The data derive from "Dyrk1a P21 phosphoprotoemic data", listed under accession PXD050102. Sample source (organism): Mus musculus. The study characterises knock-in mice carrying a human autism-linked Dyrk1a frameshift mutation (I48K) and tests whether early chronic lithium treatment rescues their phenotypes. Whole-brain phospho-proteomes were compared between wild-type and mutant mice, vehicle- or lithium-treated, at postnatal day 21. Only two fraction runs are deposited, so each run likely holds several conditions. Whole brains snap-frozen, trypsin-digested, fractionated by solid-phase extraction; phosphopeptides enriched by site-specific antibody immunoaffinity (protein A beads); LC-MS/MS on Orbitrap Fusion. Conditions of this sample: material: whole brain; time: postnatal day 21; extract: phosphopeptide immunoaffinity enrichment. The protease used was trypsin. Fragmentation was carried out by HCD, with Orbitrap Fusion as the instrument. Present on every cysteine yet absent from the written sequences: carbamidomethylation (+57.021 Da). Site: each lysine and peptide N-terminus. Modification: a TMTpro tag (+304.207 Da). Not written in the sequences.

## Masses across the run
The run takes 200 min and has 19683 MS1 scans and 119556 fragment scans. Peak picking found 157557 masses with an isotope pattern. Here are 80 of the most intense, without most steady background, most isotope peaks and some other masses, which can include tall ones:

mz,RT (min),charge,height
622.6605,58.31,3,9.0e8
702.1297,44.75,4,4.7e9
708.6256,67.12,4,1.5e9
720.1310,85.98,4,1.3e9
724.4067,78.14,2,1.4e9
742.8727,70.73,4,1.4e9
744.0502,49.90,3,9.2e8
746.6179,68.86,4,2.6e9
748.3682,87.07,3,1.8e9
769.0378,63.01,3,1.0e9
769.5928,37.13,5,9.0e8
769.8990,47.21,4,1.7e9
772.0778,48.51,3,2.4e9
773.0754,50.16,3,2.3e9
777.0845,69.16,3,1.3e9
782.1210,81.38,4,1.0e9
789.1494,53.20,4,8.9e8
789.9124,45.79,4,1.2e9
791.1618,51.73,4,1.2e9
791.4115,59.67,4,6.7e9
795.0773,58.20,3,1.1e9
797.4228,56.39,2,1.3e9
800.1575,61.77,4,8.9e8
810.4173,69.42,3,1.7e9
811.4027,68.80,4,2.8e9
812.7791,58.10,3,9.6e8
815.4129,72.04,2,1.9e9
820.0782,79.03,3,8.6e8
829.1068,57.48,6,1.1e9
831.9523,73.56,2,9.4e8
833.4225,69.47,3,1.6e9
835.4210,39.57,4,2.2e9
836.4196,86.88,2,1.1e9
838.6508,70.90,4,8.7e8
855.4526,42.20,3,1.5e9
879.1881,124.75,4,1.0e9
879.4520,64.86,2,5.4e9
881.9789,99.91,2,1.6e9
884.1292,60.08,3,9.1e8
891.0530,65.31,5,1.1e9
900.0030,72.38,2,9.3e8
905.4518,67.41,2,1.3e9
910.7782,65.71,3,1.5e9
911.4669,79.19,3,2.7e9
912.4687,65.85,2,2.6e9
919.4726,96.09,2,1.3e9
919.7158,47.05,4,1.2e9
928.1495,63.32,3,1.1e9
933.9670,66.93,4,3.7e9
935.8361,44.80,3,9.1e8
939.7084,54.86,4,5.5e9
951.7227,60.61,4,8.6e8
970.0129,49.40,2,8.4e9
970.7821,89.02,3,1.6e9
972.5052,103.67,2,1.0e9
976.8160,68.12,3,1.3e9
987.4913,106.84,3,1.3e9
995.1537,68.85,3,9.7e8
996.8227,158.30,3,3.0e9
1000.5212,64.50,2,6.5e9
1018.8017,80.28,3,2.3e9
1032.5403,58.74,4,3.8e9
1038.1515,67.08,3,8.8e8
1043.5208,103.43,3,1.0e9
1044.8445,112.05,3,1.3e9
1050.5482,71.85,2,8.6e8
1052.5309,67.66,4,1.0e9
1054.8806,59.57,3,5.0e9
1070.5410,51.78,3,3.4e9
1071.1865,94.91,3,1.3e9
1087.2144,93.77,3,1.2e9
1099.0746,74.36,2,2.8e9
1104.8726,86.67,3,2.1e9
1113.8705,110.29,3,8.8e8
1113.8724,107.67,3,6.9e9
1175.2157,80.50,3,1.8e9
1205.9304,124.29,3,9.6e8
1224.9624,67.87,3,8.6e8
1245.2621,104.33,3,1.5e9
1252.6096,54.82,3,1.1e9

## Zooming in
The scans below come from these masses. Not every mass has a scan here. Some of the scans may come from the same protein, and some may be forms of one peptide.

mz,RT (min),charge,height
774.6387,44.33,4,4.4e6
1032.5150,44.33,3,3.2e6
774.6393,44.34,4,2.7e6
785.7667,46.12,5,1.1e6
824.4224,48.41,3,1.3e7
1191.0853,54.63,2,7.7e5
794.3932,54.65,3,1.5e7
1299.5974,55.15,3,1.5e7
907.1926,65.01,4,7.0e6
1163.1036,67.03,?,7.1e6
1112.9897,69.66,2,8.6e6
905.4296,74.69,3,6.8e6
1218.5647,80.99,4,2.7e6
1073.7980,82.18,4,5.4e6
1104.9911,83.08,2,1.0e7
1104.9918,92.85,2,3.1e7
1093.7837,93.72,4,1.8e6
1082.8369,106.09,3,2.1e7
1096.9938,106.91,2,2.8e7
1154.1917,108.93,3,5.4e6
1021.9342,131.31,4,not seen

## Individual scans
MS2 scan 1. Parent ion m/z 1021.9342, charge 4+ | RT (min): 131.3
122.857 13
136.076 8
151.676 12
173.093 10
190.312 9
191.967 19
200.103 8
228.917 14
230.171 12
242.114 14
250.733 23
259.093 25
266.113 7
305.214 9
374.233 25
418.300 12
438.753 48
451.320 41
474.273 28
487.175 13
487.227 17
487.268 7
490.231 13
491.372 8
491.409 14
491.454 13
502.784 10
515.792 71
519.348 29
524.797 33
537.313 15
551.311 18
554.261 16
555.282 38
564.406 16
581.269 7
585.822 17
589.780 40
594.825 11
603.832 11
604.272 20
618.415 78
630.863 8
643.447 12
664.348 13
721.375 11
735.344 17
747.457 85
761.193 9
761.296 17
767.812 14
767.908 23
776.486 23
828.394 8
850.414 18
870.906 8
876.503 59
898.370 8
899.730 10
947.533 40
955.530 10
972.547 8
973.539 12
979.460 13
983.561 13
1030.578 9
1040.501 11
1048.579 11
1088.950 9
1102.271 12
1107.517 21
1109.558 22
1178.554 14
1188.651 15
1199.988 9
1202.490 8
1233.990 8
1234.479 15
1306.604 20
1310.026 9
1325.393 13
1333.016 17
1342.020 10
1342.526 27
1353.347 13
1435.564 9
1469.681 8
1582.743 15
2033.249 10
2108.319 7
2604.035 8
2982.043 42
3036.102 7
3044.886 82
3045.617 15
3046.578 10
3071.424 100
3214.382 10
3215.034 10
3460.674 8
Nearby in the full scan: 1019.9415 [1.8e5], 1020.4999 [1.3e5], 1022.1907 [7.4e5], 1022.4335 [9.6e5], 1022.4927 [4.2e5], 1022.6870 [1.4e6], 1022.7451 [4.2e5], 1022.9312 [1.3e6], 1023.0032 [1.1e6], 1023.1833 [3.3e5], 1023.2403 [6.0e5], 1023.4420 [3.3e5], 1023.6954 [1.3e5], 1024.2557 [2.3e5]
Labelled peaks:
m/z 451.320: y1 +K
m/z 664.348: b3 +ETE
m/z 721.375: b4 +G
m/z 850.414: b5 +E
m/z 979.460: b6 +E
m/z 1107.517: b7 +Q
m/z 1178.554: b8 +A
m/z 1306.604: b9 +Q
m/z 1469.681: b10 +Y
m/z 3036.102: b22
m/z 136.076: imm Y
m/z 305.214: cleaved tag
Candidate: ETEGEEQAQYM[Oxidation]HVGS[Phospho]CQHLS[Phospho]S[Phospho]SAEELRK 30%; or ETEGEEQAQYM[Oxidation]HVGSCQHLS[Phospho]S[Phospho]S[Phospho]AEELRK 25%; or ETEGEEQAQYM[Oxidation]HVGS[Phospho]CQHLS[Phospho]SS[Phospho]AEELRK 15%; or ETEGEEQAQYM[Oxidation]HVGS[Phospho]CQHLSS[Phospho]S[Phospho]AEELRK 10%; or something unlisted 20%
Same sequence; the site is what is uncertain.

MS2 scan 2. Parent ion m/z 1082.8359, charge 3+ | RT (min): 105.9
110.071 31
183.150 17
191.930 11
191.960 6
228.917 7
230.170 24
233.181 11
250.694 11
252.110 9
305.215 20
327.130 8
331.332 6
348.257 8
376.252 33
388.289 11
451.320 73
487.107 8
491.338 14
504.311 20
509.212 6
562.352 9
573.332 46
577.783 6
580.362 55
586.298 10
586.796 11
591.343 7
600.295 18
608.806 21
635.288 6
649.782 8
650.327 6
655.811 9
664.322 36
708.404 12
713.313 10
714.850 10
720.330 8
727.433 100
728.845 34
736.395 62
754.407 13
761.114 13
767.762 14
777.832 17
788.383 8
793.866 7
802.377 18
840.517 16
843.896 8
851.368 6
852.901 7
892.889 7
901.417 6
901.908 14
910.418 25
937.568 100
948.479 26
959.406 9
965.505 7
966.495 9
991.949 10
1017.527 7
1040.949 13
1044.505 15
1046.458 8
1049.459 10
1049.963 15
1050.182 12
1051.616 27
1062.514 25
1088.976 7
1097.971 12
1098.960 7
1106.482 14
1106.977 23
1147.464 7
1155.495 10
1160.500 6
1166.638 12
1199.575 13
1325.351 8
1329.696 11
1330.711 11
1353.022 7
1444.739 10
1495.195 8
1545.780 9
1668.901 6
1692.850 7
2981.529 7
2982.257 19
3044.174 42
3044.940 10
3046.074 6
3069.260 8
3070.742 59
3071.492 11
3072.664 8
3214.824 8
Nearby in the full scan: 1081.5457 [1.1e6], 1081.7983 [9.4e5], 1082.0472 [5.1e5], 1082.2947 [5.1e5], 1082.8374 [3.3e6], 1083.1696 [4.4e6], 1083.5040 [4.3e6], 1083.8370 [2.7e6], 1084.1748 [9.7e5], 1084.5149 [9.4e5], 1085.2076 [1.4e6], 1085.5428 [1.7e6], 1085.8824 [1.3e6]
Labelled peaks:
m/z 451.320: y1 +K
m/z 580.362: y2 +E
m/z 727.433: y3 +F
m/z 840.517: y4 +I
m/z 937.568: y5 +P
m/z 1051.616: y6 +N
m/z 1166.638: y7 +D
m/z 1329.696: y8 +Y
m/z 1444.739: y9 +D
m/z 1545.780: y10 +T
m/z 1692.850: y11 +F
m/z 376.252: b1 +A
m/z 504.311: b2 +Q
m/z 1046.458: b6
m/z 1160.500: b7 +N
m/z 713.313: b9^2 +HQ
m/z 777.832: b10^2 +E
m/z 851.368: b11^2 +F
m/z 959.406: b13^2 +TD
m/z 1040.949: b14^2 +Y
m/z 562.352: y2-H2O
m/z 573.332: b3-H3PO4
m/z 736.395: b4-H3PO4
m/z 948.479: b6-H3PO4
m/z 1062.514: b7-H3PO4
m/z 1199.575: b8-H3PO4
m/z 600.295: b8-H3PO4^2
m/z 664.322: b9-H3PO4^2
m/z 728.845: b10-H3PO4^2
m/z 802.377: b11-H3PO4^2
m/z 852.901: b12-H3PO4^2
m/z 892.889: b12-H2O^2
m/z 910.418: b13-H3PO4^2
m/z 991.949: b14-H3PO4^2
m/z 1049.459: b15-H3PO4^2
m/z 1106.482: b16-H3PO4^2
m/z 348.257: a1
m/z 1050.182: parent-H3PO4^3
m/z 252.110: internal NH
m/z 327.130: internal PDN
m/z 509.212: internal NHQE
m/z 110.071: imm H
m/z 305.215: cleaved tag
m/z 1049.963: b15-H3PO4^2+i
m/z 1106.977: b16-H3PO4^2+i
m/z 1330.711: y8+i
Candidate: AQS[Phospho]YPDNHQEFTDYDNPIFEK 99%

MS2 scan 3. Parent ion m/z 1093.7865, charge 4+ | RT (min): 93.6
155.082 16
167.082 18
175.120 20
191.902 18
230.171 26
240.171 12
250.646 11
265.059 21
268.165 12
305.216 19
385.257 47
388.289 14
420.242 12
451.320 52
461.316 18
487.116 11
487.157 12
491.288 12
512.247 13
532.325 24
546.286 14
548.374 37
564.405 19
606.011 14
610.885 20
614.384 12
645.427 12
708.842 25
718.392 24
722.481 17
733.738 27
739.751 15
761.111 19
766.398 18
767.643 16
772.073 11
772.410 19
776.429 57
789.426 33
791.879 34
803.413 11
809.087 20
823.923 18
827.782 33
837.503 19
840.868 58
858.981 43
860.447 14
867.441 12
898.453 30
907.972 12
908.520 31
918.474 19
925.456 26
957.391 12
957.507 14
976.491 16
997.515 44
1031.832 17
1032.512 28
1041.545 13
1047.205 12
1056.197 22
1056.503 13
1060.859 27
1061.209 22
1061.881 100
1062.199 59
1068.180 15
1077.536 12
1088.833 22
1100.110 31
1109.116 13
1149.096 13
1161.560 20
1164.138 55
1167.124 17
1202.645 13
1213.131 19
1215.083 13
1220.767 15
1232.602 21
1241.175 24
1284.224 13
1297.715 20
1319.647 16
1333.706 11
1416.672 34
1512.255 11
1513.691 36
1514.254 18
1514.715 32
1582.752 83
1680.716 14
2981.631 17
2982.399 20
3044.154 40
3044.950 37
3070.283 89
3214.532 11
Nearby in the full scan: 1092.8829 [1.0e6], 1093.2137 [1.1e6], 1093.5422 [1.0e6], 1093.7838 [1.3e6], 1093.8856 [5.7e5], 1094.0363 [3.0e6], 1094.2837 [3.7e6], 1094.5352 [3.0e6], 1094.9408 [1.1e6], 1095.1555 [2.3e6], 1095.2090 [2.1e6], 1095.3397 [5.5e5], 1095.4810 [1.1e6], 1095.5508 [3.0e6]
Labelled peaks:
m/z 175.120: y1 +R
m/z 385.257: y3 +PL
m/z 532.325: y4 +F
m/z 718.392: y6 +GE
m/z 789.426: y7 +A
m/z 918.474: y8 +E
m/z 1032.512: y9 +N
m/z 1161.560: y10 +E
m/z 1232.602: y11 +A
m/z 1416.672: y13 +PS
m/z 708.842: y13^2
m/z 1680.716: y15 +PS[Phospho]
m/z 840.868: y15^2
m/z 461.316: b1 +R
m/z 1220.767: b5
m/z 610.885: b5^2
m/z 907.972: b11^2
m/z 957.507: b12^2 +V
m/z 1149.096: b16^2
m/z 766.398: b16^3
m/z 1213.131: b17^2 +Q
m/z 809.087: b17^3
m/z 860.447: b19^3 +PG
m/z 772.410: y7-NH3
m/z 1582.752: y15-H3PO4
m/z 791.879: y15-H3PO4^2
m/z 925.456: y18-H3PO4^2
m/z 858.981: b11-H3PO4^2
m/z 908.520: b12-H3PO4^2
m/z 997.515: b13-NH3^2
m/z 1100.110: b16-H3PO4^2
m/z 1164.138: b17-H3PO4^2
m/z 1241.175: b19-H3PO4^2
m/z 1297.715: b20-H3PO4^2
m/z 155.082: internal PG
m/z 265.059: internal PS[Phospho]
m/z 268.165: internal PGI
m/z 512.247: internal PSAQQ
m/z 305.216: cleaved tag
Candidate: RPETKPGS[Phospho]TGDVPSAQQPGIPS[Phospho]PSAENEAGEFPLR 65%; or RPETKPGST[Phospho]GDVPSAQQPGIPS[Phospho]PSAENEAGEFPLR 35%
Same sequence; the site is what is uncertain.

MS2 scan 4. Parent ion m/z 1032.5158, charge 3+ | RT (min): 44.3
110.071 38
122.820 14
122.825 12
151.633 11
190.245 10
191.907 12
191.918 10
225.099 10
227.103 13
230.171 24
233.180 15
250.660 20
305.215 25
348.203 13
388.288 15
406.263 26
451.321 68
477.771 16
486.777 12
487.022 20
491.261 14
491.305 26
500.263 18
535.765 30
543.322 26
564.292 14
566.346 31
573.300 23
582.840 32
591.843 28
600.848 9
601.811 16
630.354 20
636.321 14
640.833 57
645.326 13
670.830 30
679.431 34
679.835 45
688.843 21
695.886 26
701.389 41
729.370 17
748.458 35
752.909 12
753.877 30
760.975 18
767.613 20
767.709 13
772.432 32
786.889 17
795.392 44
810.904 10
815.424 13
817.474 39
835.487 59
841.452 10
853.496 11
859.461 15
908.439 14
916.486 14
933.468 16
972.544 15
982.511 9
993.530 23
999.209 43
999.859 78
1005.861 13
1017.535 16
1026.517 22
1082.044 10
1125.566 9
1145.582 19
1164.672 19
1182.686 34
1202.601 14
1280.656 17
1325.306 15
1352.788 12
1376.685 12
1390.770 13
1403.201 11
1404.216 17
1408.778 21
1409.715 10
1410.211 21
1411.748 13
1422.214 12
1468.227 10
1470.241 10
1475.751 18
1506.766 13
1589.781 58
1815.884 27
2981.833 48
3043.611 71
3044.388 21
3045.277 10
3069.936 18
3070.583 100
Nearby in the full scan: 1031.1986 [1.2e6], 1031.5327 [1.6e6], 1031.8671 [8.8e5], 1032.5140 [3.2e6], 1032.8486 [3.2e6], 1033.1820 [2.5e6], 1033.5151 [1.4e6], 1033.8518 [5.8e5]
Labelled peaks:
m/z 451.321: y1 +K
m/z 566.346: y2 +D
m/z 679.431: y3 +L
m/z 933.468: y5 +SS[Phospho]
m/z 535.765: y6^2 +H
m/z 1280.656: y8 +PL
m/z 640.833: y8^2
m/z 1409.715: y9 +E
m/z 1506.766: y10 +P
m/z 753.877: y10^2
m/z 810.904: y11^2 +N
m/z 406.263: b1 +T
m/z 543.322: b2 +H
m/z 630.354: b3 +S
m/z 701.389: b4 +A
m/z 772.432: b5 +A
m/z 859.461: b6 +S
m/z 916.486: b7 +G
m/z 1017.535: b8 +T
m/z 1145.582: b9 +Q
m/z 573.300: b9^2
m/z 1202.601: b10 +G
m/z 601.811: b10^2
m/z 645.326: b11^2 +S
m/z 1376.685: b12 +S
m/z 688.843: b12^2
m/z 1475.751: b13 +V
m/z 1589.781: b14 +N
m/z 795.392: b14^2
m/z 1815.884: b16 +PE
m/z 908.439: b16^2
m/z 1082.044: b19^2 +PLH
m/z 1125.566: b20^2 +S
m/z 748.458: y4-H3PO4
m/z 835.487: y5-H3PO4
m/z 972.544: y6-H3PO4
m/z 486.777: y6-H3PO4^2
m/z 1182.686: y8-H3PO4
m/z 591.843: y8-H3PO4^2
m/z 1408.778: y10-H3PO4
m/z 841.452: b6-H2O
m/z 500.263: b8-H2O^2
m/z 564.292: b9-H2O^2
m/z 636.321: b11-H2O^2
m/z 679.835: b12-H2O^2
m/z 729.370: b13-H2O^2
m/z 786.889: b14-NH3^2
m/z 999.859: parent-H3PO4^3
m/z 1026.517: parent-H2O^3
m/z 225.099: internal HS
m/z 227.103: internal PE
m/z 348.203: internal PLH
m/z 110.071: imm H
m/z 305.215: cleaved tag
Candidate: THSAASGTQGSSVNPEPLHSS[Phospho]LDK 98%

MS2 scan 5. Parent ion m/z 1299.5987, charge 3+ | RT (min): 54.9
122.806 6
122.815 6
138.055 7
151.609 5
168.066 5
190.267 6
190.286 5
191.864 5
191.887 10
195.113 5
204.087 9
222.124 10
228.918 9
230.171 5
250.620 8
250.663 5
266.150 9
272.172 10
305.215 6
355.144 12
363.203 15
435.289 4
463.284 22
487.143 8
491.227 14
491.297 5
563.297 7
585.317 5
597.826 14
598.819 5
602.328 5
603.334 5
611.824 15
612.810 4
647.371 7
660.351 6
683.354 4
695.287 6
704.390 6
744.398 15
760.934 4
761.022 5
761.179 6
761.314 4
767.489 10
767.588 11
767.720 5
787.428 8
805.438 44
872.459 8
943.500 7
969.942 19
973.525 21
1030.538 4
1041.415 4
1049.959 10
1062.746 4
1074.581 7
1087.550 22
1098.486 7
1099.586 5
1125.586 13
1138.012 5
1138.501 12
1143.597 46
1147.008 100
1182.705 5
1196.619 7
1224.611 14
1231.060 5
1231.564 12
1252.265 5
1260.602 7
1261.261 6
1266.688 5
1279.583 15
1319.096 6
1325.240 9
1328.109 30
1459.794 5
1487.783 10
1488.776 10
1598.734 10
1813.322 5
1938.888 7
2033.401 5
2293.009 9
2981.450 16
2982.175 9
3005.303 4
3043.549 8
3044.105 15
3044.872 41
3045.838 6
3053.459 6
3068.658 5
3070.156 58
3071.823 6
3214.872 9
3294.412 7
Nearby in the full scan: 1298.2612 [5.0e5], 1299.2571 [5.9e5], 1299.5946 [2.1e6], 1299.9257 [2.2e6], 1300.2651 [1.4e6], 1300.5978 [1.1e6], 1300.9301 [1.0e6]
Labelled peaks:
m/z 272.172: y2 +PR
m/z 602.328: y6
m/z 872.459: y9 +AQA
m/z 943.500: y10 +A
m/z 1030.538: y11 +S
m/z 1087.550: y12 +G
m/z 1224.611: y13 +H
m/z 612.810: y13^2
m/z 1598.734: y16 +DCV
m/z 1938.888: y19 +PQD
m/z 969.942: y19^2
m/z 1049.959: y20^2 +C
m/z 1098.486: y21^2 +P
m/z 2293.009: y22 +P
m/z 1147.008: y22^2
m/z 1231.060: y24^2 +PA
m/z 1279.583: y25^2 +P
m/z 1328.109: y26^2 +P
m/z 463.284: b2 +GT
m/z 647.371: b4 +PS
m/z 704.390: b5 +G
m/z 805.438: b6 +T
m/z 973.525: b8 +PA
m/z 1074.581: b9 +T
m/z 1138.012: y22-H2O^2
m/z 1138.501: y22-NH3^2
m/z 1319.096: y26-H2O^2
m/z 787.428: b6-H2O
m/z 1143.597: b10-H3PO4
m/z 435.289: a2
m/z 195.113: internal PP
m/z 266.150: internal PPA
m/z 355.144: internal PPC
m/z 363.203: internal PPPA
m/z 695.287: internal PPCPQD
m/z 305.215: cleaved tag
m/z 603.334: y6+i
m/z 1231.564: y24^2+i
Candidate: GTPSGTPATS[Phospho]PPPAPPCPQDDCVHGSAAQASATAPR picked at isotope +1 98%

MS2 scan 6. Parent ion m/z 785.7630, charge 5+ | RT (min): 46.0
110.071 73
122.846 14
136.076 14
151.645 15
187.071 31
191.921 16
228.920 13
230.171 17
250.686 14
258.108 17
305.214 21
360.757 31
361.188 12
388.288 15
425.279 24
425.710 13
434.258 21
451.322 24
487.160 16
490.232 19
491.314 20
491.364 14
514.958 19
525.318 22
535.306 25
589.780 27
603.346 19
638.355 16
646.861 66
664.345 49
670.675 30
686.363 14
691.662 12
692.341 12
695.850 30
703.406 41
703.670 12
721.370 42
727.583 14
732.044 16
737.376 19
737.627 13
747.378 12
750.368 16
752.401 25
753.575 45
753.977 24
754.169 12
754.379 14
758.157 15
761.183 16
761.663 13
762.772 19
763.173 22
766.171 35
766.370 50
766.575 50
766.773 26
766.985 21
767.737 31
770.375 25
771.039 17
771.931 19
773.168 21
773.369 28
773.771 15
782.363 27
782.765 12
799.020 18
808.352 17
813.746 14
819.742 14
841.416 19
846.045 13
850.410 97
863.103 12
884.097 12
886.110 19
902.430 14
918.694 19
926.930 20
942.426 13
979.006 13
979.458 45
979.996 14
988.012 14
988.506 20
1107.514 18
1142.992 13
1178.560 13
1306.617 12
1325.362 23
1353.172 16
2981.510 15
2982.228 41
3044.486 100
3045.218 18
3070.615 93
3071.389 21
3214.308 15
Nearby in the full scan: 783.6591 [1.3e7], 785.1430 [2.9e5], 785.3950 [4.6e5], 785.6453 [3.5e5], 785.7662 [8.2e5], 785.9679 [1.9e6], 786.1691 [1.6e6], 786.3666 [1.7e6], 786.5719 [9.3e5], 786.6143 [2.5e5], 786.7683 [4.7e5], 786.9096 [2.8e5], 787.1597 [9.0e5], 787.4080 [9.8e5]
Labelled peaks:
m/z 451.322: y1 +K
m/z 360.757: y3^2 +LR
m/z 425.279: y4^2 +E
m/z 525.318: y6^2 +AE
m/z 695.850: y9^2 +SS[Phospho]S
m/z 691.662: y15^3
m/z 770.375: y17^3 +HV
m/z 434.258: b1 +E
m/z 535.306: b2 +T
m/z 664.345: b3 +E
m/z 721.370: b4 +G
m/z 850.410: b5 +E
m/z 979.458: b6 +E
m/z 1107.514: b7 +Q
m/z 1178.560: b8 +A
m/z 1306.617: b9 +Q
m/z 926.930: b13^2
m/z 1142.992: b17^2
m/z 603.346: y8-H3PO4^2
m/z 646.861: y9-H3PO4^2
m/z 703.406: y10-H3PO4^2
m/z 771.931: y11-H3PO4^2
m/z 988.012: y15-H3PO4^2
m/z 766.171: parent-H3PO4^5
m/z 782.363: parent-NH3^5
m/z 110.071: imm H
m/z 136.076: imm Y
m/z 305.214: cleaved tag
m/z 766.370: parent-H3PO4^5+i
m/z 766.575: parent-H3PO4^5+2i
m/z 766.773: parent-H3PO4^5+3i
m/z 988.506: y15-H3PO4^2+i
Candidate: ETEGEEQAQYM[Oxidation]HVGSCQHLSS[Phospho]SAEELRK 55%; or ETEGEEQAQYM[Oxidation]HVGSCQHLSSS[Phospho]AEELRK 35%; or ETEGEEQAQYM[Oxidation]HVGSCQHLS[Phospho]SSAEELRK 10%
Same sequence; the site is what is uncertain.

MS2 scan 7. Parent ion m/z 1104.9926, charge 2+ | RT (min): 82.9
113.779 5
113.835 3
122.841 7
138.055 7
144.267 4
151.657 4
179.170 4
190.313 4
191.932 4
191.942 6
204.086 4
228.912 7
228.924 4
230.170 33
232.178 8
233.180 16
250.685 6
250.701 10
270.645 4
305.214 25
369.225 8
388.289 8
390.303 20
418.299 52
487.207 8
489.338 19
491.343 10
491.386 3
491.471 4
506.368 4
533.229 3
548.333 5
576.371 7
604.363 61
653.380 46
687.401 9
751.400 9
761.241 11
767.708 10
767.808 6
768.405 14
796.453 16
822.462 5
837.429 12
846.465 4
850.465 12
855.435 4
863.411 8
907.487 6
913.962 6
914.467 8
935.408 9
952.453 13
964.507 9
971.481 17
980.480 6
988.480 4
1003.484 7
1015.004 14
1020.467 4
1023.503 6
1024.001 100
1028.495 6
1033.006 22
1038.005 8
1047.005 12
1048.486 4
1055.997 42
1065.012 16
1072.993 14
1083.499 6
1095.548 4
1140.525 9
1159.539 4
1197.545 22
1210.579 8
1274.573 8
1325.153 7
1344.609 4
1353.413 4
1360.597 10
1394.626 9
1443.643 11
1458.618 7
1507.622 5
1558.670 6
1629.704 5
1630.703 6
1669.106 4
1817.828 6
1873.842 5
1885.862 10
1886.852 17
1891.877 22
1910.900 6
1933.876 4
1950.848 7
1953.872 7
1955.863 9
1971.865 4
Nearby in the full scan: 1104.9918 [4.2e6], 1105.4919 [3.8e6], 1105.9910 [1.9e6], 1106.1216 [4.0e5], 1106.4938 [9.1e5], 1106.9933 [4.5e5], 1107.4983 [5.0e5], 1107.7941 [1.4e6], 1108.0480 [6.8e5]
Labelled peaks:
m/z 653.380: y3 +KDS
m/z 768.405: y4 +D
m/z 935.408: y5 +S[Phospho]
m/z 418.299: b1 +L
m/z 489.338: b2 +A
m/z 604.363: b3 +D
m/z 751.400: b4 +M[Oxidation]
m/z 914.467: b5 +Y
m/z 971.481: b6 +G
m/z 1028.495: b7 +G
m/z 1159.539: b8 +M
m/z 1274.573: b9 +D
m/z 837.429: y5-H3PO4
m/z 952.453: y6-H3PO4
m/z 1083.499: y7-H3PO4
m/z 1140.525: y8-H3PO4
m/z 1197.545: y9-H3PO4
m/z 1360.597: y10-H3PO4
m/z 1507.622: y11-H3PO4
m/z 687.401: b4-CH4SO
m/z 850.465: b5-CH4SO
m/z 907.487: b6-CH4SO
m/z 964.507: b7-CH4SO
m/z 1095.548: b8-CH4SO
m/z 1210.579: b9-CH4SO
m/z 1458.618: b11-H3PO4
m/z 1971.865: b12-NH3
m/z 1003.484: b13-H3PO4^2
m/z 390.303: a1
m/z 576.371: a3
m/z 1055.997: parent-H3PO4^2
m/z 1072.993: parent-CH4SO^2
m/z 305.214: cleaved tag
Candidate: LADM[Oxidation]YGGMDS[Phospho]DKDS 99%

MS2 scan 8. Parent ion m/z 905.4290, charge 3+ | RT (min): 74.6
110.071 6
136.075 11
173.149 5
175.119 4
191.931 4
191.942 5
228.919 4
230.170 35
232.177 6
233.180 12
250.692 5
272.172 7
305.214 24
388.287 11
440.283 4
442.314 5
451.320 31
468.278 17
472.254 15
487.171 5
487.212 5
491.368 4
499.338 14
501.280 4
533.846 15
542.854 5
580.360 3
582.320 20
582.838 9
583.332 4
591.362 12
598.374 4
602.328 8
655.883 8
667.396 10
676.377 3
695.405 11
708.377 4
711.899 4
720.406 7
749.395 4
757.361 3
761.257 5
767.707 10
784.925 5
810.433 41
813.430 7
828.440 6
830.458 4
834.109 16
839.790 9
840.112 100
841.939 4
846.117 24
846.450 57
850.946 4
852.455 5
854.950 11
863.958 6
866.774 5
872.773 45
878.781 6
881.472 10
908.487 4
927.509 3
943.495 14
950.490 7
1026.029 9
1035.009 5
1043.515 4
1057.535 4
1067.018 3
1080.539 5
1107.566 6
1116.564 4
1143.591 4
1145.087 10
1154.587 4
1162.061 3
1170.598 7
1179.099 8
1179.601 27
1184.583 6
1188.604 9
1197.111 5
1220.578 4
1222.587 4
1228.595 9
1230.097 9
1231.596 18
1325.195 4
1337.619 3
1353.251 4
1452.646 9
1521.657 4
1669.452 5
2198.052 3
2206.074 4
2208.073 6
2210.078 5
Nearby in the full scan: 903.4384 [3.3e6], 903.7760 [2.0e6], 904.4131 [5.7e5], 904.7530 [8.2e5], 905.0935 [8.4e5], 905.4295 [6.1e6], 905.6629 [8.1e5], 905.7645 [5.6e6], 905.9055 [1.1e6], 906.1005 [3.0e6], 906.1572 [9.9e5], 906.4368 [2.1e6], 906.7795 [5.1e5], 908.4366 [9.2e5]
Labelled peaks:
m/z 451.320: y1 +K
m/z 442.314: y2^2 +K
m/z 499.338: y3^2 +N
m/z 582.838: y4^2 +S[Phospho]
m/z 468.278: b1 +Y
m/z 582.320: b2 +N
m/z 695.405: b3 +L
m/z 810.433: b4 +D
m/z 881.472: b5 +A
m/z 533.846: y4-H3PO4^2
m/z 591.362: y5-H3PO4^2
m/z 655.883: y6-H3PO4^2
m/z 720.406: y7-H3PO4^2
m/z 784.925: y8-H3PO4^2
m/z 950.490: b6-H3PO4
m/z 1337.619: b9-H3PO4
m/z 1452.646: b10-H3PO4
m/z 440.283: a1
m/z 872.773: parent-H3PO4^3
m/z 136.075: imm Y
m/z 305.214: cleaved tag
Candidate: YNLDAS[Phospho]EEEDS[Phospho]NKK 99%

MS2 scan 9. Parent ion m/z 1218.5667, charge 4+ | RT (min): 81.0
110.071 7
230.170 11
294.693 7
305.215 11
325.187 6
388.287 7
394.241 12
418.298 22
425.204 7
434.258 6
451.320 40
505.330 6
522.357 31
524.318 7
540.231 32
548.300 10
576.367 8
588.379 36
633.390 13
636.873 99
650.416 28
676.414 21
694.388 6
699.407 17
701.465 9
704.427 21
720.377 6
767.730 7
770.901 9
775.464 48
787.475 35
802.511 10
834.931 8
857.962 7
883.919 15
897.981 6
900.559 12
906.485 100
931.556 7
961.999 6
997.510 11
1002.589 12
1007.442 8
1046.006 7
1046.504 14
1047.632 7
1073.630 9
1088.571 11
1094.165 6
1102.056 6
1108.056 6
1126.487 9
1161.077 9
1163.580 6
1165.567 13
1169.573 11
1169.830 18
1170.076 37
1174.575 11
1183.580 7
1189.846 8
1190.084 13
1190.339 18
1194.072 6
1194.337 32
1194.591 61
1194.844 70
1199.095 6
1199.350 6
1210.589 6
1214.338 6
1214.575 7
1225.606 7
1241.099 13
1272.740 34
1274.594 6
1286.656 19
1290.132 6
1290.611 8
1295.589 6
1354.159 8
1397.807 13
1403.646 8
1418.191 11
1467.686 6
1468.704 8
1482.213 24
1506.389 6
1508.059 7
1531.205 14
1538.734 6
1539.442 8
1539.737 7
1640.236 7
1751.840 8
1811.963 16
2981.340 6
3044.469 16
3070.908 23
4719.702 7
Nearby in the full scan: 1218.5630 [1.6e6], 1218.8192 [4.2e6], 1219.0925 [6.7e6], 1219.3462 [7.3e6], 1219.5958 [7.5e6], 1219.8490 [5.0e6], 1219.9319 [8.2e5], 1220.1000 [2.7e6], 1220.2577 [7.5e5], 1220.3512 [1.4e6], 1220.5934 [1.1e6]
Labelled peaks:
m/z 451.320: y1 +K
m/z 588.379: y2 +H
m/z 294.693: y2^2
m/z 701.465: y3 +L
m/z 802.511: y4 +T
m/z 931.556: y5 +E
m/z 1002.589: y6 +A
m/z 1073.630: y7 +A
m/z 1397.807: y10 +PVQ
m/z 699.407: y10^2
m/z 434.258: b1 +E
m/z 548.300: b2 +N
m/z 1007.442: b6
m/z 720.377: b7^2 +K
m/z 770.901: b8^2 +T
m/z 1102.056: b14^2
m/z 1183.580: b15^2 +Y
m/z 1241.099: b16^2 +D
m/z 1174.575: b15-H2O^2
m/z 1194.072: parent-H3PO4^4
m/z 110.071: imm H
m/z 305.215: cleaved tag
Candidate: ENPCSDKTPEEHGLYDGS[Phospho]TDEES[Phospho]GAPVQAAETLHK 50%; or ENPCSDKTPEEHGLYDGST[Phospho]DEES[Phospho]GAPVQAAETLHK 25%; or ENPCSDKTPEEHGLYDGS[Phospho]T[Phospho]DEESGAPVQAAETLHK 20%
Same sequence; the site is what is uncertain.

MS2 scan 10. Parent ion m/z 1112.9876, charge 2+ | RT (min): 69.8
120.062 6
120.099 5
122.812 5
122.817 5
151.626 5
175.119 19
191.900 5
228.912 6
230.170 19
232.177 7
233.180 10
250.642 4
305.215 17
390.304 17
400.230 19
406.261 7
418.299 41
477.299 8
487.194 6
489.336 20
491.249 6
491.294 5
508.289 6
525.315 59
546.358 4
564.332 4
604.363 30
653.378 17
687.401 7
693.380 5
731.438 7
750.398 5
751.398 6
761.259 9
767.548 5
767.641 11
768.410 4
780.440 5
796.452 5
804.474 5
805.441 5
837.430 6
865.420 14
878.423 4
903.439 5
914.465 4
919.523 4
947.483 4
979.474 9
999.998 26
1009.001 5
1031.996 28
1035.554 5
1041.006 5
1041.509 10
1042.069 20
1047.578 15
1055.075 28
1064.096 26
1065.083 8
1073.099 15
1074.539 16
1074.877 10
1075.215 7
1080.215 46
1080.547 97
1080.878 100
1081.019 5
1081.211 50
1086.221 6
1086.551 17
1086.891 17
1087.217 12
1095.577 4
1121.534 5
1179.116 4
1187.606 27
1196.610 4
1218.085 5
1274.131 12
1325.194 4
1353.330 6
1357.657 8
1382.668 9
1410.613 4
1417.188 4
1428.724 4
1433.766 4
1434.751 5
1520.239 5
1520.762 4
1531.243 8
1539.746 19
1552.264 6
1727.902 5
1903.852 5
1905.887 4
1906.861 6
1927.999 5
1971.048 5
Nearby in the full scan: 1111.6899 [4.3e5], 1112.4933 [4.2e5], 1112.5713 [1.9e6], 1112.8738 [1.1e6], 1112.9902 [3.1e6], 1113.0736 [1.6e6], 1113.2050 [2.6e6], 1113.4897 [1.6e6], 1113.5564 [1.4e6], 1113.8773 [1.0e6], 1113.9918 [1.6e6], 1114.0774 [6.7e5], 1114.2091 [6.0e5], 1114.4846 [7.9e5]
Relative to scan 7, this peptide measures about 15.99 Da heavier. Shared peaks include scan 7's b1, b2, b3, b4, b5, y3 and y4.
Labelled peaks:
m/z 653.378: y3 +KDS
m/z 768.410: y4 +D
m/z 418.299: b1 +L
m/z 489.336: b2 +A
m/z 604.363: b3 +D
m/z 751.398: b4 +M[Oxidation]
m/z 914.465: b5 +Y
m/z 750.398: y4-H2O
m/z 837.430: y5-H3PO4
m/z 687.401: b4-CH4SO
m/z 390.304: a1
m/z 305.215: cleaved tag
Candidate: LADM[Oxidation]YGGM[Oxidation]DS[Phospho]DKDS 85%; or something unlisted 15%

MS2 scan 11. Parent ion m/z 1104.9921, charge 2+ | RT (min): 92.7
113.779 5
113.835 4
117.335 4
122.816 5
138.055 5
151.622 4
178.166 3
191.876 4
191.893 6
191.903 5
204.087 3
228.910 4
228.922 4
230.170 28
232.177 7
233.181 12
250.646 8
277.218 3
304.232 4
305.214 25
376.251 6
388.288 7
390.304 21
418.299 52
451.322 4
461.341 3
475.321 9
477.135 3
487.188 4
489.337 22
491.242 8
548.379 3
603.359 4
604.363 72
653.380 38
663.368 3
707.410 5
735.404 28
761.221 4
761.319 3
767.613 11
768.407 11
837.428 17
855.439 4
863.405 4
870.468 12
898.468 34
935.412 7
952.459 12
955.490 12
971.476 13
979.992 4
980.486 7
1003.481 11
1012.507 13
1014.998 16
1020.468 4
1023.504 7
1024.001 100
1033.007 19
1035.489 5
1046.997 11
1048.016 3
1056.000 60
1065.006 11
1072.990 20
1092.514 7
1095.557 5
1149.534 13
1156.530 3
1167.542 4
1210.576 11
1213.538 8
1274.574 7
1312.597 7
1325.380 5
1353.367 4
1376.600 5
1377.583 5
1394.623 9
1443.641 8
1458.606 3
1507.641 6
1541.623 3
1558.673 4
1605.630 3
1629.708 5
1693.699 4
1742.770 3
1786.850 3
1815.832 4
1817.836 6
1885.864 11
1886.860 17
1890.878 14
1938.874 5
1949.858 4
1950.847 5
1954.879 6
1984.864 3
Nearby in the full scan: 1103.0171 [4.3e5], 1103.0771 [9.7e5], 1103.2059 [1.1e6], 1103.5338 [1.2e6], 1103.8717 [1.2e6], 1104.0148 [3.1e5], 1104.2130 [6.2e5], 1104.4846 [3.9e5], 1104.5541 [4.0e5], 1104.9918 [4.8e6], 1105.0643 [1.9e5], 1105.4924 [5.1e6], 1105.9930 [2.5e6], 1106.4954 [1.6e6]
The same precursor as scan 7, but 10 min later. A modification may sit on another residue here, which would move the fragments between the two sites. Recurring here: that scan's b1, b2, b3, b9, y3, y4 and y5.
Labelled peaks:
m/z 653.380: y3 +KDS
m/z 768.407: y4 +D
m/z 935.412: y5 +S[Phospho]
m/z 1605.630: y11
m/z 418.299: b1 +L
m/z 489.337: b2 +A
m/z 604.363: b3 +D
m/z 735.404: b4 +M
m/z 898.468: b5 +Y
m/z 955.490: b6 +G
m/z 1012.507: b7 +G
m/z 1274.574: b9 +M[Oxidation]D
m/z 837.428: y5-H3PO4
m/z 952.459: y6-H3PO4
m/z 1213.538: y9-H3PO4
m/z 1376.600: y10-H3PO4
m/z 1507.641: y11-H3PO4
m/z 1541.623: y11-CH4SO
m/z 1693.699: y13-H3PO4
m/z 1210.576: b9-CH4SO
m/z 1377.583: b10-CH4SO
m/z 1003.481: b13-H3PO4^2
m/z 390.304: a1
m/z 461.341: a2
m/z 707.410: a4
m/z 870.468: a5
m/z 1056.000: parent-H3PO4^2
m/z 1072.990: parent-CH4SO^2
m/z 663.368: internal DKD
m/z 305.214: cleaved tag
Candidate: LADMYGGM[Oxidation]DS[Phospho]DKDS 99%

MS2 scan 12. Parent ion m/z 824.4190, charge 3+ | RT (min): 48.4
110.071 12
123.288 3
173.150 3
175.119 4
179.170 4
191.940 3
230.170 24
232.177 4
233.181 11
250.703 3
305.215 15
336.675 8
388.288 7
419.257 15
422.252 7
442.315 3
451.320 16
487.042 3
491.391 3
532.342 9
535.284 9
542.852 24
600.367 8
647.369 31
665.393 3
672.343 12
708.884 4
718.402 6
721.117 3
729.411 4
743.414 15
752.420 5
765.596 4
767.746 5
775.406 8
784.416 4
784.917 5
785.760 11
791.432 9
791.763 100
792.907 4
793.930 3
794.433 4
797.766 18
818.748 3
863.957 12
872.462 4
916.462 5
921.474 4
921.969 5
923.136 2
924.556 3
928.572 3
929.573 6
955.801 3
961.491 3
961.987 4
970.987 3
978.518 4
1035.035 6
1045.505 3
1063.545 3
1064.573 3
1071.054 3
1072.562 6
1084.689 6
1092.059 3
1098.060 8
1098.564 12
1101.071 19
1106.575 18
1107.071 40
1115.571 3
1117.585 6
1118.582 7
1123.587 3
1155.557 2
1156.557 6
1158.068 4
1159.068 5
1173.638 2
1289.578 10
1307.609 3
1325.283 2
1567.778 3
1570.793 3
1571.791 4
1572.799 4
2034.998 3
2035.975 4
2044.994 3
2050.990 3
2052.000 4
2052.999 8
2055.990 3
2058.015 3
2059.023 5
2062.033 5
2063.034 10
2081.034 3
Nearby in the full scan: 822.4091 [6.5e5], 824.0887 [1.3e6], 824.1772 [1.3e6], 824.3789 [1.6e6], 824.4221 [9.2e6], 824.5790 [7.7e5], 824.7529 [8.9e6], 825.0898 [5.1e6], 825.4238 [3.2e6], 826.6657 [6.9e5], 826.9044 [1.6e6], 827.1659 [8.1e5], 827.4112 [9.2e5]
Labelled peaks:
m/z 451.320: y1 +K
m/z 442.315: y2^2 +K
m/z 1084.689: y4 +SN
m/z 542.852: y4^2
m/z 600.367: y5^2 +D
m/z 729.411: y7^2 +EE
m/z 793.930: y8^2 +E
m/z 2052.999: y12
m/z 419.257: b1 +N
m/z 532.342: b2 +L
m/z 647.369: b3 +D
m/z 718.402: b4 +A
m/z 784.917: y8-H2O^2
m/z 863.957: y10-H3PO4^2
m/z 921.474: y11-H3PO4^2
m/z 2034.998: y12-H2O
m/z 2035.975: y12-NH3
m/z 916.462: b6-H3PO4
m/z 1045.505: b7-H3PO4
m/z 1289.578: b9-H3PO4
m/z 961.987: b12-H3PO4^2
m/z 791.763: parent-H3PO4^3
m/z 818.748: parent-NH3^3
m/z 305.215: cleaved tag
m/z 794.433: y8^2+i
m/z 921.969: y11-H3PO4^2+i
Candidate: NLDAS[Phospho]EEEDSNKK 99%

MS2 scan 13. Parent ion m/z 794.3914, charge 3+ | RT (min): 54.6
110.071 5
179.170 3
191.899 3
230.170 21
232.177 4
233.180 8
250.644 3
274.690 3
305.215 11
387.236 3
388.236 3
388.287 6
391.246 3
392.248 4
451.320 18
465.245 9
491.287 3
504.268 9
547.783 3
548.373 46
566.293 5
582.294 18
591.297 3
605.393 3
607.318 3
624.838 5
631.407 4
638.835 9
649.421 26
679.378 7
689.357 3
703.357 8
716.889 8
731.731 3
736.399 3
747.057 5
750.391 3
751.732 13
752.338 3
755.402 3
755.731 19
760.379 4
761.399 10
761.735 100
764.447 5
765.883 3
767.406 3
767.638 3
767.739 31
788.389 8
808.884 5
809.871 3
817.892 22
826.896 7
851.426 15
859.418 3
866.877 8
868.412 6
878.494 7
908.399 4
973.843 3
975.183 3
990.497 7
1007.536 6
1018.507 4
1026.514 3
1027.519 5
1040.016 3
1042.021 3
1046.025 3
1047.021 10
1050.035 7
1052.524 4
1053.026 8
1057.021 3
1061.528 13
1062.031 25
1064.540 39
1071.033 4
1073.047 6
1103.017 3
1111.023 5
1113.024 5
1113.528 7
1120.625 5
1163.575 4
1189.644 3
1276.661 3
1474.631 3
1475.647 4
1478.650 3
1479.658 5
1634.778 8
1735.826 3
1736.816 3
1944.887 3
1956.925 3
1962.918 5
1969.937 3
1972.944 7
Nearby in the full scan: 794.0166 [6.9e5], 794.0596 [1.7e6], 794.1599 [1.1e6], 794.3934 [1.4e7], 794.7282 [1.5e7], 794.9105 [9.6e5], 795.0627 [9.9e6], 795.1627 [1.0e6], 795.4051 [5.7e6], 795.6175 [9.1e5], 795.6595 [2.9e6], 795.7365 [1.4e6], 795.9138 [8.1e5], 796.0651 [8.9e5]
Labelled peaks:
m/z 451.320: y1 +K
m/z 548.373: y2 +P
m/z 274.690: y2^2
m/z 649.421: y3 +T
m/z 764.447: y4 +D
m/z 878.494: y5 +N
m/z 1120.625: y7 +LE
m/z 765.883: y10^2 +RSS[Phospho]
m/z 465.245: b1 +C
m/z 566.293: b2 +T
m/z 679.378: b3 +L
m/z 736.399: b4 +G
m/z 851.426: b5 +D
m/z 1007.536: b6 +R
m/z 504.268: b6^2
m/z 547.783: b7^2 +S
m/z 866.877: b12^2
m/z 631.407: y3-H2O
m/z 1189.644: y8-H3PO4
m/z 716.889: y10-H3PO4^2
m/z 990.497: b6-NH3
m/z 1163.575: b8-H3PO4
m/z 582.294: b8-H3PO4^2
m/z 1276.661: b9-H3PO4
m/z 638.835: b9-H3PO4^2
m/z 703.357: b10-H3PO4^2
m/z 760.379: b11-H3PO4^2
m/z 1634.778: b12-H3PO4
m/z 817.892: b12-H3PO4^2
m/z 1735.826: b13-H3PO4
m/z 868.412: b13-H3PO4^2
m/z 908.399: b13-H2O^2
m/z 761.735: parent-H3PO4^3
m/z 788.389: parent-H2O^3
m/z 305.215: cleaved tag
m/z 1736.816: b13-H3PO4+i
Candidate: CTLGDRSS[Phospho]LENDTPK 90%; or CTLGDRS[Phospho]SLENDTPK 5%
Same sequence; the site is what is uncertain.

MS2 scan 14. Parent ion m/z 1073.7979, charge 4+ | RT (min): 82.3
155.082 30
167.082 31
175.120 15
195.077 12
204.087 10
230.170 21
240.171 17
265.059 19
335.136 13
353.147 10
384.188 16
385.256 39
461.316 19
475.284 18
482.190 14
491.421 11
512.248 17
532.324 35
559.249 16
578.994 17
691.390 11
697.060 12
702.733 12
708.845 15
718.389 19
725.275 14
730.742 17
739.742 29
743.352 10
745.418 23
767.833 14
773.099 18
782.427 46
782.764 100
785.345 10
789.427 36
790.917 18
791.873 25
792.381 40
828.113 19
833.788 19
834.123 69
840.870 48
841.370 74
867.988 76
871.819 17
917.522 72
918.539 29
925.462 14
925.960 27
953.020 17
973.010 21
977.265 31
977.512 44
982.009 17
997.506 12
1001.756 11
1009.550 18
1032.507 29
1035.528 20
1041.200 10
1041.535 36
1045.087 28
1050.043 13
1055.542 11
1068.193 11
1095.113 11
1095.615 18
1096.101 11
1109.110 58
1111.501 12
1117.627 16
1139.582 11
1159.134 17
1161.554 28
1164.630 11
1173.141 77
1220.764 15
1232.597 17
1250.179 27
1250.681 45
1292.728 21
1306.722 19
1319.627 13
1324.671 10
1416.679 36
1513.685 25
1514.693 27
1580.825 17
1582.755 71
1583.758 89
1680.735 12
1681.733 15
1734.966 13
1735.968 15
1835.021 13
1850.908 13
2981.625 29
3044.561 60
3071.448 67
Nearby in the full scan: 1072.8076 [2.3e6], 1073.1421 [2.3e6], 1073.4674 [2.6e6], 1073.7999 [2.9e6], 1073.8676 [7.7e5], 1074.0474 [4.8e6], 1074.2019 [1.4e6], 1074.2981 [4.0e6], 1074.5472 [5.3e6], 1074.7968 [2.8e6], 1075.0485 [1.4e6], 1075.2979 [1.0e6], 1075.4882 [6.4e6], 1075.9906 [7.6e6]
Labelled peaks:
m/z 175.120: y1 +R
m/z 385.256: y3 +PL
m/z 532.324: y4 +F
m/z 718.389: y6 +GE
m/z 789.427: y7 +A
m/z 1032.507: y9 +NE
m/z 1161.554: y10 +E
m/z 1232.597: y11 +A
m/z 1319.627: y12 +S
m/z 1416.679: y13 +P
m/z 708.845: y13^2
m/z 1680.735: y15 +PS[Phospho]
m/z 840.870: y15^2
m/z 461.316: b1 +R
m/z 1220.764: b5
m/z 1734.966: b11
m/z 867.988: b11^2
m/z 578.994: b11^3
m/z 917.522: b12^2 +V
m/z 1045.087: b15^2 +PSA
m/z 697.060: b15^3
m/z 1109.110: b16^2 +Q
m/z 739.742: b16^3
m/z 1173.141: b17^2 +Q
m/z 782.427: b17^3
m/z 1250.179: b19^2 +PG
m/z 833.788: b19^3
m/z 1306.722: b20^2 +I
m/z 743.352: y14-H3PO4^2
m/z 1582.755: y15-H3PO4
m/z 791.873: y15-H3PO4^2
m/z 925.462: y18-H3PO4^2
m/z 1164.630: b17-NH3^2
m/z 384.188: internal PSAQ
m/z 512.248: internal PSAQQ
m/z 782.764: b17^3+i
m/z 792.381: y15-H3PO4^2+i
m/z 841.370: y15^2+i
m/z 925.960: y18-H3PO4^2+i
m/z 1250.681: b19^2+i
m/z 1583.758: y15-H3PO4+i
m/z 1681.733: y15+i
m/z 1735.968: b11+i
Candidate: RPETKPGSTGDVPSAQQPGIPS[Phospho]PSAENEAGEFPLR 99%

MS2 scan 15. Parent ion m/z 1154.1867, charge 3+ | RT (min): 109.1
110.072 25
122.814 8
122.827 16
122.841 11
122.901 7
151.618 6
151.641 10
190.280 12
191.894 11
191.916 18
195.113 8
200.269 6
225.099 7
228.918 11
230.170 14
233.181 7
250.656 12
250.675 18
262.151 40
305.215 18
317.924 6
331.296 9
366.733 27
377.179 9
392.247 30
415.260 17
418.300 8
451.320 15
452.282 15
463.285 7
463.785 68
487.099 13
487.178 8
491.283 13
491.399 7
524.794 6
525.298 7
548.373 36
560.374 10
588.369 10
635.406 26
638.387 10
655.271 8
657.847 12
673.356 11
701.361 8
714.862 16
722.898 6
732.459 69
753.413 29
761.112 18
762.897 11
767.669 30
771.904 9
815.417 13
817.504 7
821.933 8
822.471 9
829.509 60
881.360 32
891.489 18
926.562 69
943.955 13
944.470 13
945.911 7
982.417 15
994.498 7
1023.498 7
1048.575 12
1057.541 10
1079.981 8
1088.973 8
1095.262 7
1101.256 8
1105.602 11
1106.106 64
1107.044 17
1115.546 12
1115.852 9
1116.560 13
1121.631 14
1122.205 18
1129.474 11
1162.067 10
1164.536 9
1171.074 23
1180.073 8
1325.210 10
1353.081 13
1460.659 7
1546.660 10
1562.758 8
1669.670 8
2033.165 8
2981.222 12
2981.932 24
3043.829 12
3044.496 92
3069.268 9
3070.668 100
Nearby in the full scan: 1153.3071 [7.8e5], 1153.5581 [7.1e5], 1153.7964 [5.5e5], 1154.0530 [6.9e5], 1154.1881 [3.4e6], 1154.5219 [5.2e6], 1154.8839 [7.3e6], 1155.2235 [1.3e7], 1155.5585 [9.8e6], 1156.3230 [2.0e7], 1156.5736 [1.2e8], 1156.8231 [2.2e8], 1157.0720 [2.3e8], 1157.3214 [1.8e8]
Labelled peaks:
m/z 262.151: y2 +SR
m/z 377.179: y3 +D
m/z 655.271: y5 +YD
m/z 881.360: y7 +PE
m/z 982.417: y8 +T
m/z 1129.474: y9 +F
m/z 1546.660: y14
m/z 1079.981: y20^2
m/z 3069.268: y28
m/z 392.247: b1 +S
m/z 588.369: b3 +PV
m/z 822.471: b5 +SF
m/z 891.489: b6-H3PO4
m/z 714.862: b11-H3PO4^2
m/z 560.374: a3
m/z 110.072: imm H
m/z 305.215: cleaved tag
Candidate: SPVSFS[Phospho]PTDHSLSTSSGSSVFTPEYDDSR 85%; or something unlisted 15%

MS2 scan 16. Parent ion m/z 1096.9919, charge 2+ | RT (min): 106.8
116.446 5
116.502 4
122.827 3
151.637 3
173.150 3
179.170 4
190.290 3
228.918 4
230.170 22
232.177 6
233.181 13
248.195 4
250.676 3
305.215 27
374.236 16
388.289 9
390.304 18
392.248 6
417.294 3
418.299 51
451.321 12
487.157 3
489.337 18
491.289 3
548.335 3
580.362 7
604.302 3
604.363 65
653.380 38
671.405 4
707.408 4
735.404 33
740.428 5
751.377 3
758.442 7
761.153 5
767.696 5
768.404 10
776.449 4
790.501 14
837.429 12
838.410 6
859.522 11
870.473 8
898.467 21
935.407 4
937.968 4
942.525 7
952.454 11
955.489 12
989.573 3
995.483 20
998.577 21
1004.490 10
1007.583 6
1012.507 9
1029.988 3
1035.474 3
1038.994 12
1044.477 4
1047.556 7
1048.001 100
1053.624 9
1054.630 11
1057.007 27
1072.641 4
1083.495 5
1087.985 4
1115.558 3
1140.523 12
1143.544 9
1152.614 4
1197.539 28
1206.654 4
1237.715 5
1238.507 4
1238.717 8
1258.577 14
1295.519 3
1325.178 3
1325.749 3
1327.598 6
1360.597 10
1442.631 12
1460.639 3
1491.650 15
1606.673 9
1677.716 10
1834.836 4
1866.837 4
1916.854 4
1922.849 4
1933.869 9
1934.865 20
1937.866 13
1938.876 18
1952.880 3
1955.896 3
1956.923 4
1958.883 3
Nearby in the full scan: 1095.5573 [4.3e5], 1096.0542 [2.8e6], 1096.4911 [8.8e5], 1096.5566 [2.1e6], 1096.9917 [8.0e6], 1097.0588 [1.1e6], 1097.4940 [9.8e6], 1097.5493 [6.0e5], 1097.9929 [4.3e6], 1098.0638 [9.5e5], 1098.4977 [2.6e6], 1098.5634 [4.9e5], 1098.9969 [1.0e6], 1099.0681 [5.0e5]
Against scan 11, the neutral mass is about 16.00 Da lighter. The peaks in common include scan 11's b3, b4, b5, b6, b7, y3, y4 and y5. Moved by the same mass: that scan's b9 to 1258.577.
Labelled peaks:
m/z 653.380: y3 +KDS
m/z 768.404: y4 +D
m/z 935.407: y5 +S[Phospho]
m/z 1295.519: y9
m/z 418.299: b1 +L
m/z 489.337: b2 +A
m/z 604.363: b3 +D
m/z 735.404: b4 +M
m/z 898.467: b5 +Y
m/z 955.489: b6 +G
m/z 1012.507: b7 +G
m/z 1143.544: b8 +M
m/z 1258.577: b9 +D
m/z 1044.477: b13^2
m/z 751.377: y4-NH3
m/z 837.429: y5-H3PO4
m/z 952.454: y6-H3PO4
m/z 1083.495: y7-H3PO4
m/z 1140.523: y8-H3PO4
m/z 1197.539: y9-H3PO4
m/z 1360.597: y10-H3PO4
m/z 1491.650: y11-H3PO4
m/z 1606.673: y12-H3PO4
m/z 1677.716: y13-H3PO4
m/z 1327.598: b10-H3PO4
m/z 1442.631: b11-H3PO4
m/z 1955.896: b12-NH3
m/z 937.968: b12-H3PO4^2
m/z 995.483: b13-H3PO4^2
m/z 1035.474: b13-H2O^2
m/z 390.304: a1
m/z 707.408: a4
m/z 870.473: a5
m/z 1115.558: a8
m/z 1048.001: parent-H3PO4^2
m/z 1087.985: parent-H2O^2
m/z 548.335: internal DK
m/z 305.215: cleaved tag
Candidate: LADMYGGMDS[Phospho]DKDS 99%

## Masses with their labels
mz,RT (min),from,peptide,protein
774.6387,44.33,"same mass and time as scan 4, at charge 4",THSAASGTQGSSVNPEPLHSS[Phospho]LDK,Tsc1
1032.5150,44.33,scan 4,THSAASGTQGSSVNPEPLHSS[Phospho]LDK,Tsc1
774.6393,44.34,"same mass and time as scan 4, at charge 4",THSAASGTQGSSVNPEPLHSS[Phospho]LDK,Tsc1
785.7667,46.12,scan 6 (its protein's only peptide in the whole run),ETEGEEQAQYM[Oxidation]HVGSCQHLSS[Phospho]SAEELRK (site uncertain),Kcna3 (rests on one peptide)
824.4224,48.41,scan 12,NLDAS[Phospho]EEEDSNKK,Zranb2
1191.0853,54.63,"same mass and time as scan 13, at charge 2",CTLGDRSS[Phospho]LENDTPK (site uncertain),Rftn1
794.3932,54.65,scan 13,CTLGDRSS[Phospho]LENDTPK (site uncertain),Rftn1
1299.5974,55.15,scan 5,GTPSGTPATS[Phospho]PPPAPPCPQDDCVHGSAAQASATAPR picked at isotope +1,Tsc1
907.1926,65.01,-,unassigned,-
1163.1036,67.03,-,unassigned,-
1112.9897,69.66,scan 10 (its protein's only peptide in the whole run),LADM[Oxidation]YGGM[Oxidation]DS[Phospho]DKDS,Cdh6 (rests on one peptide)
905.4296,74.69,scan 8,YNLDAS[Phospho]EEEDS[Phospho]NKK,Zranb2
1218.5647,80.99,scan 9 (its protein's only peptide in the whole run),ENPCSDKTPEEHGLYDGS[Phospho]TDEES[Phospho]GAPVQAAETLHK (site uncertain),Xrcc4 (rests on one peptide)
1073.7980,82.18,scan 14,RPETKPGSTGDVPSAQQPGIPS[Phospho]PSAENEAGEFPLR,Rftn1
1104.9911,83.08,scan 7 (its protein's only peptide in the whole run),LADM[Oxidation]YGGMDS[Phospho]DKDS,Cdh6 (rests on one peptide)
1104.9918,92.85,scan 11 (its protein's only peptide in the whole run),LADMYGGM[Oxidation]DS[Phospho]DKDS,Cdh6 (rests on one peptide)
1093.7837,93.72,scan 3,RPETKPGS[Phospho]TGDVPSAQQPGIPS[Phospho]PSAENEAGEFPLR (site uncertain),Rftn1
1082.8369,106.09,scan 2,AQS[Phospho]YPDNHQEFTDYDNPIFEK,Map3k2
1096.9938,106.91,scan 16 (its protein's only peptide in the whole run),LADMYGGMDS[Phospho]DKDS,Cdh6 (rests on one peptide)
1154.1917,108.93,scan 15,SPVSFS[Phospho]PTDHSLSTSSGSSVFTPEYDDSR,Map3k2
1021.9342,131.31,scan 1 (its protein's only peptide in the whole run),ETEGEEQAQYM[Oxidation]HVGS[Phospho]CQHLS[Phospho]S[Phospho]SAEELRK (only a guess),"Kcna3, if the peptide is right (rests on one peptide)"

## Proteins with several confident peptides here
- Scans 2 and 15: 2 peptides of Mitogen-activated protein kinase kinase kinase 2 (Map3k2, Q61083). These scans cover residues 237-257 and 297-325 of its 619 residues.
- Scans 3, 13 and 14: 2 peptides of Raftlin (Rftn1, Q6A0D4). These scans cover residues 192-206 and 220-254 of its 554 residues.
- Scans 4 and 5: 2 peptides of Hamartin (Tsc1, Q9EP53). These scans cover residues 385-420 and 516-539 of its 1161 residues.
- Scans 8 and 12: 2 peptides of Zinc finger Ran-binding domain-containing protein 2 (Zranb2, Q9R020). These scans cover residues 183-196 of its 330 residues.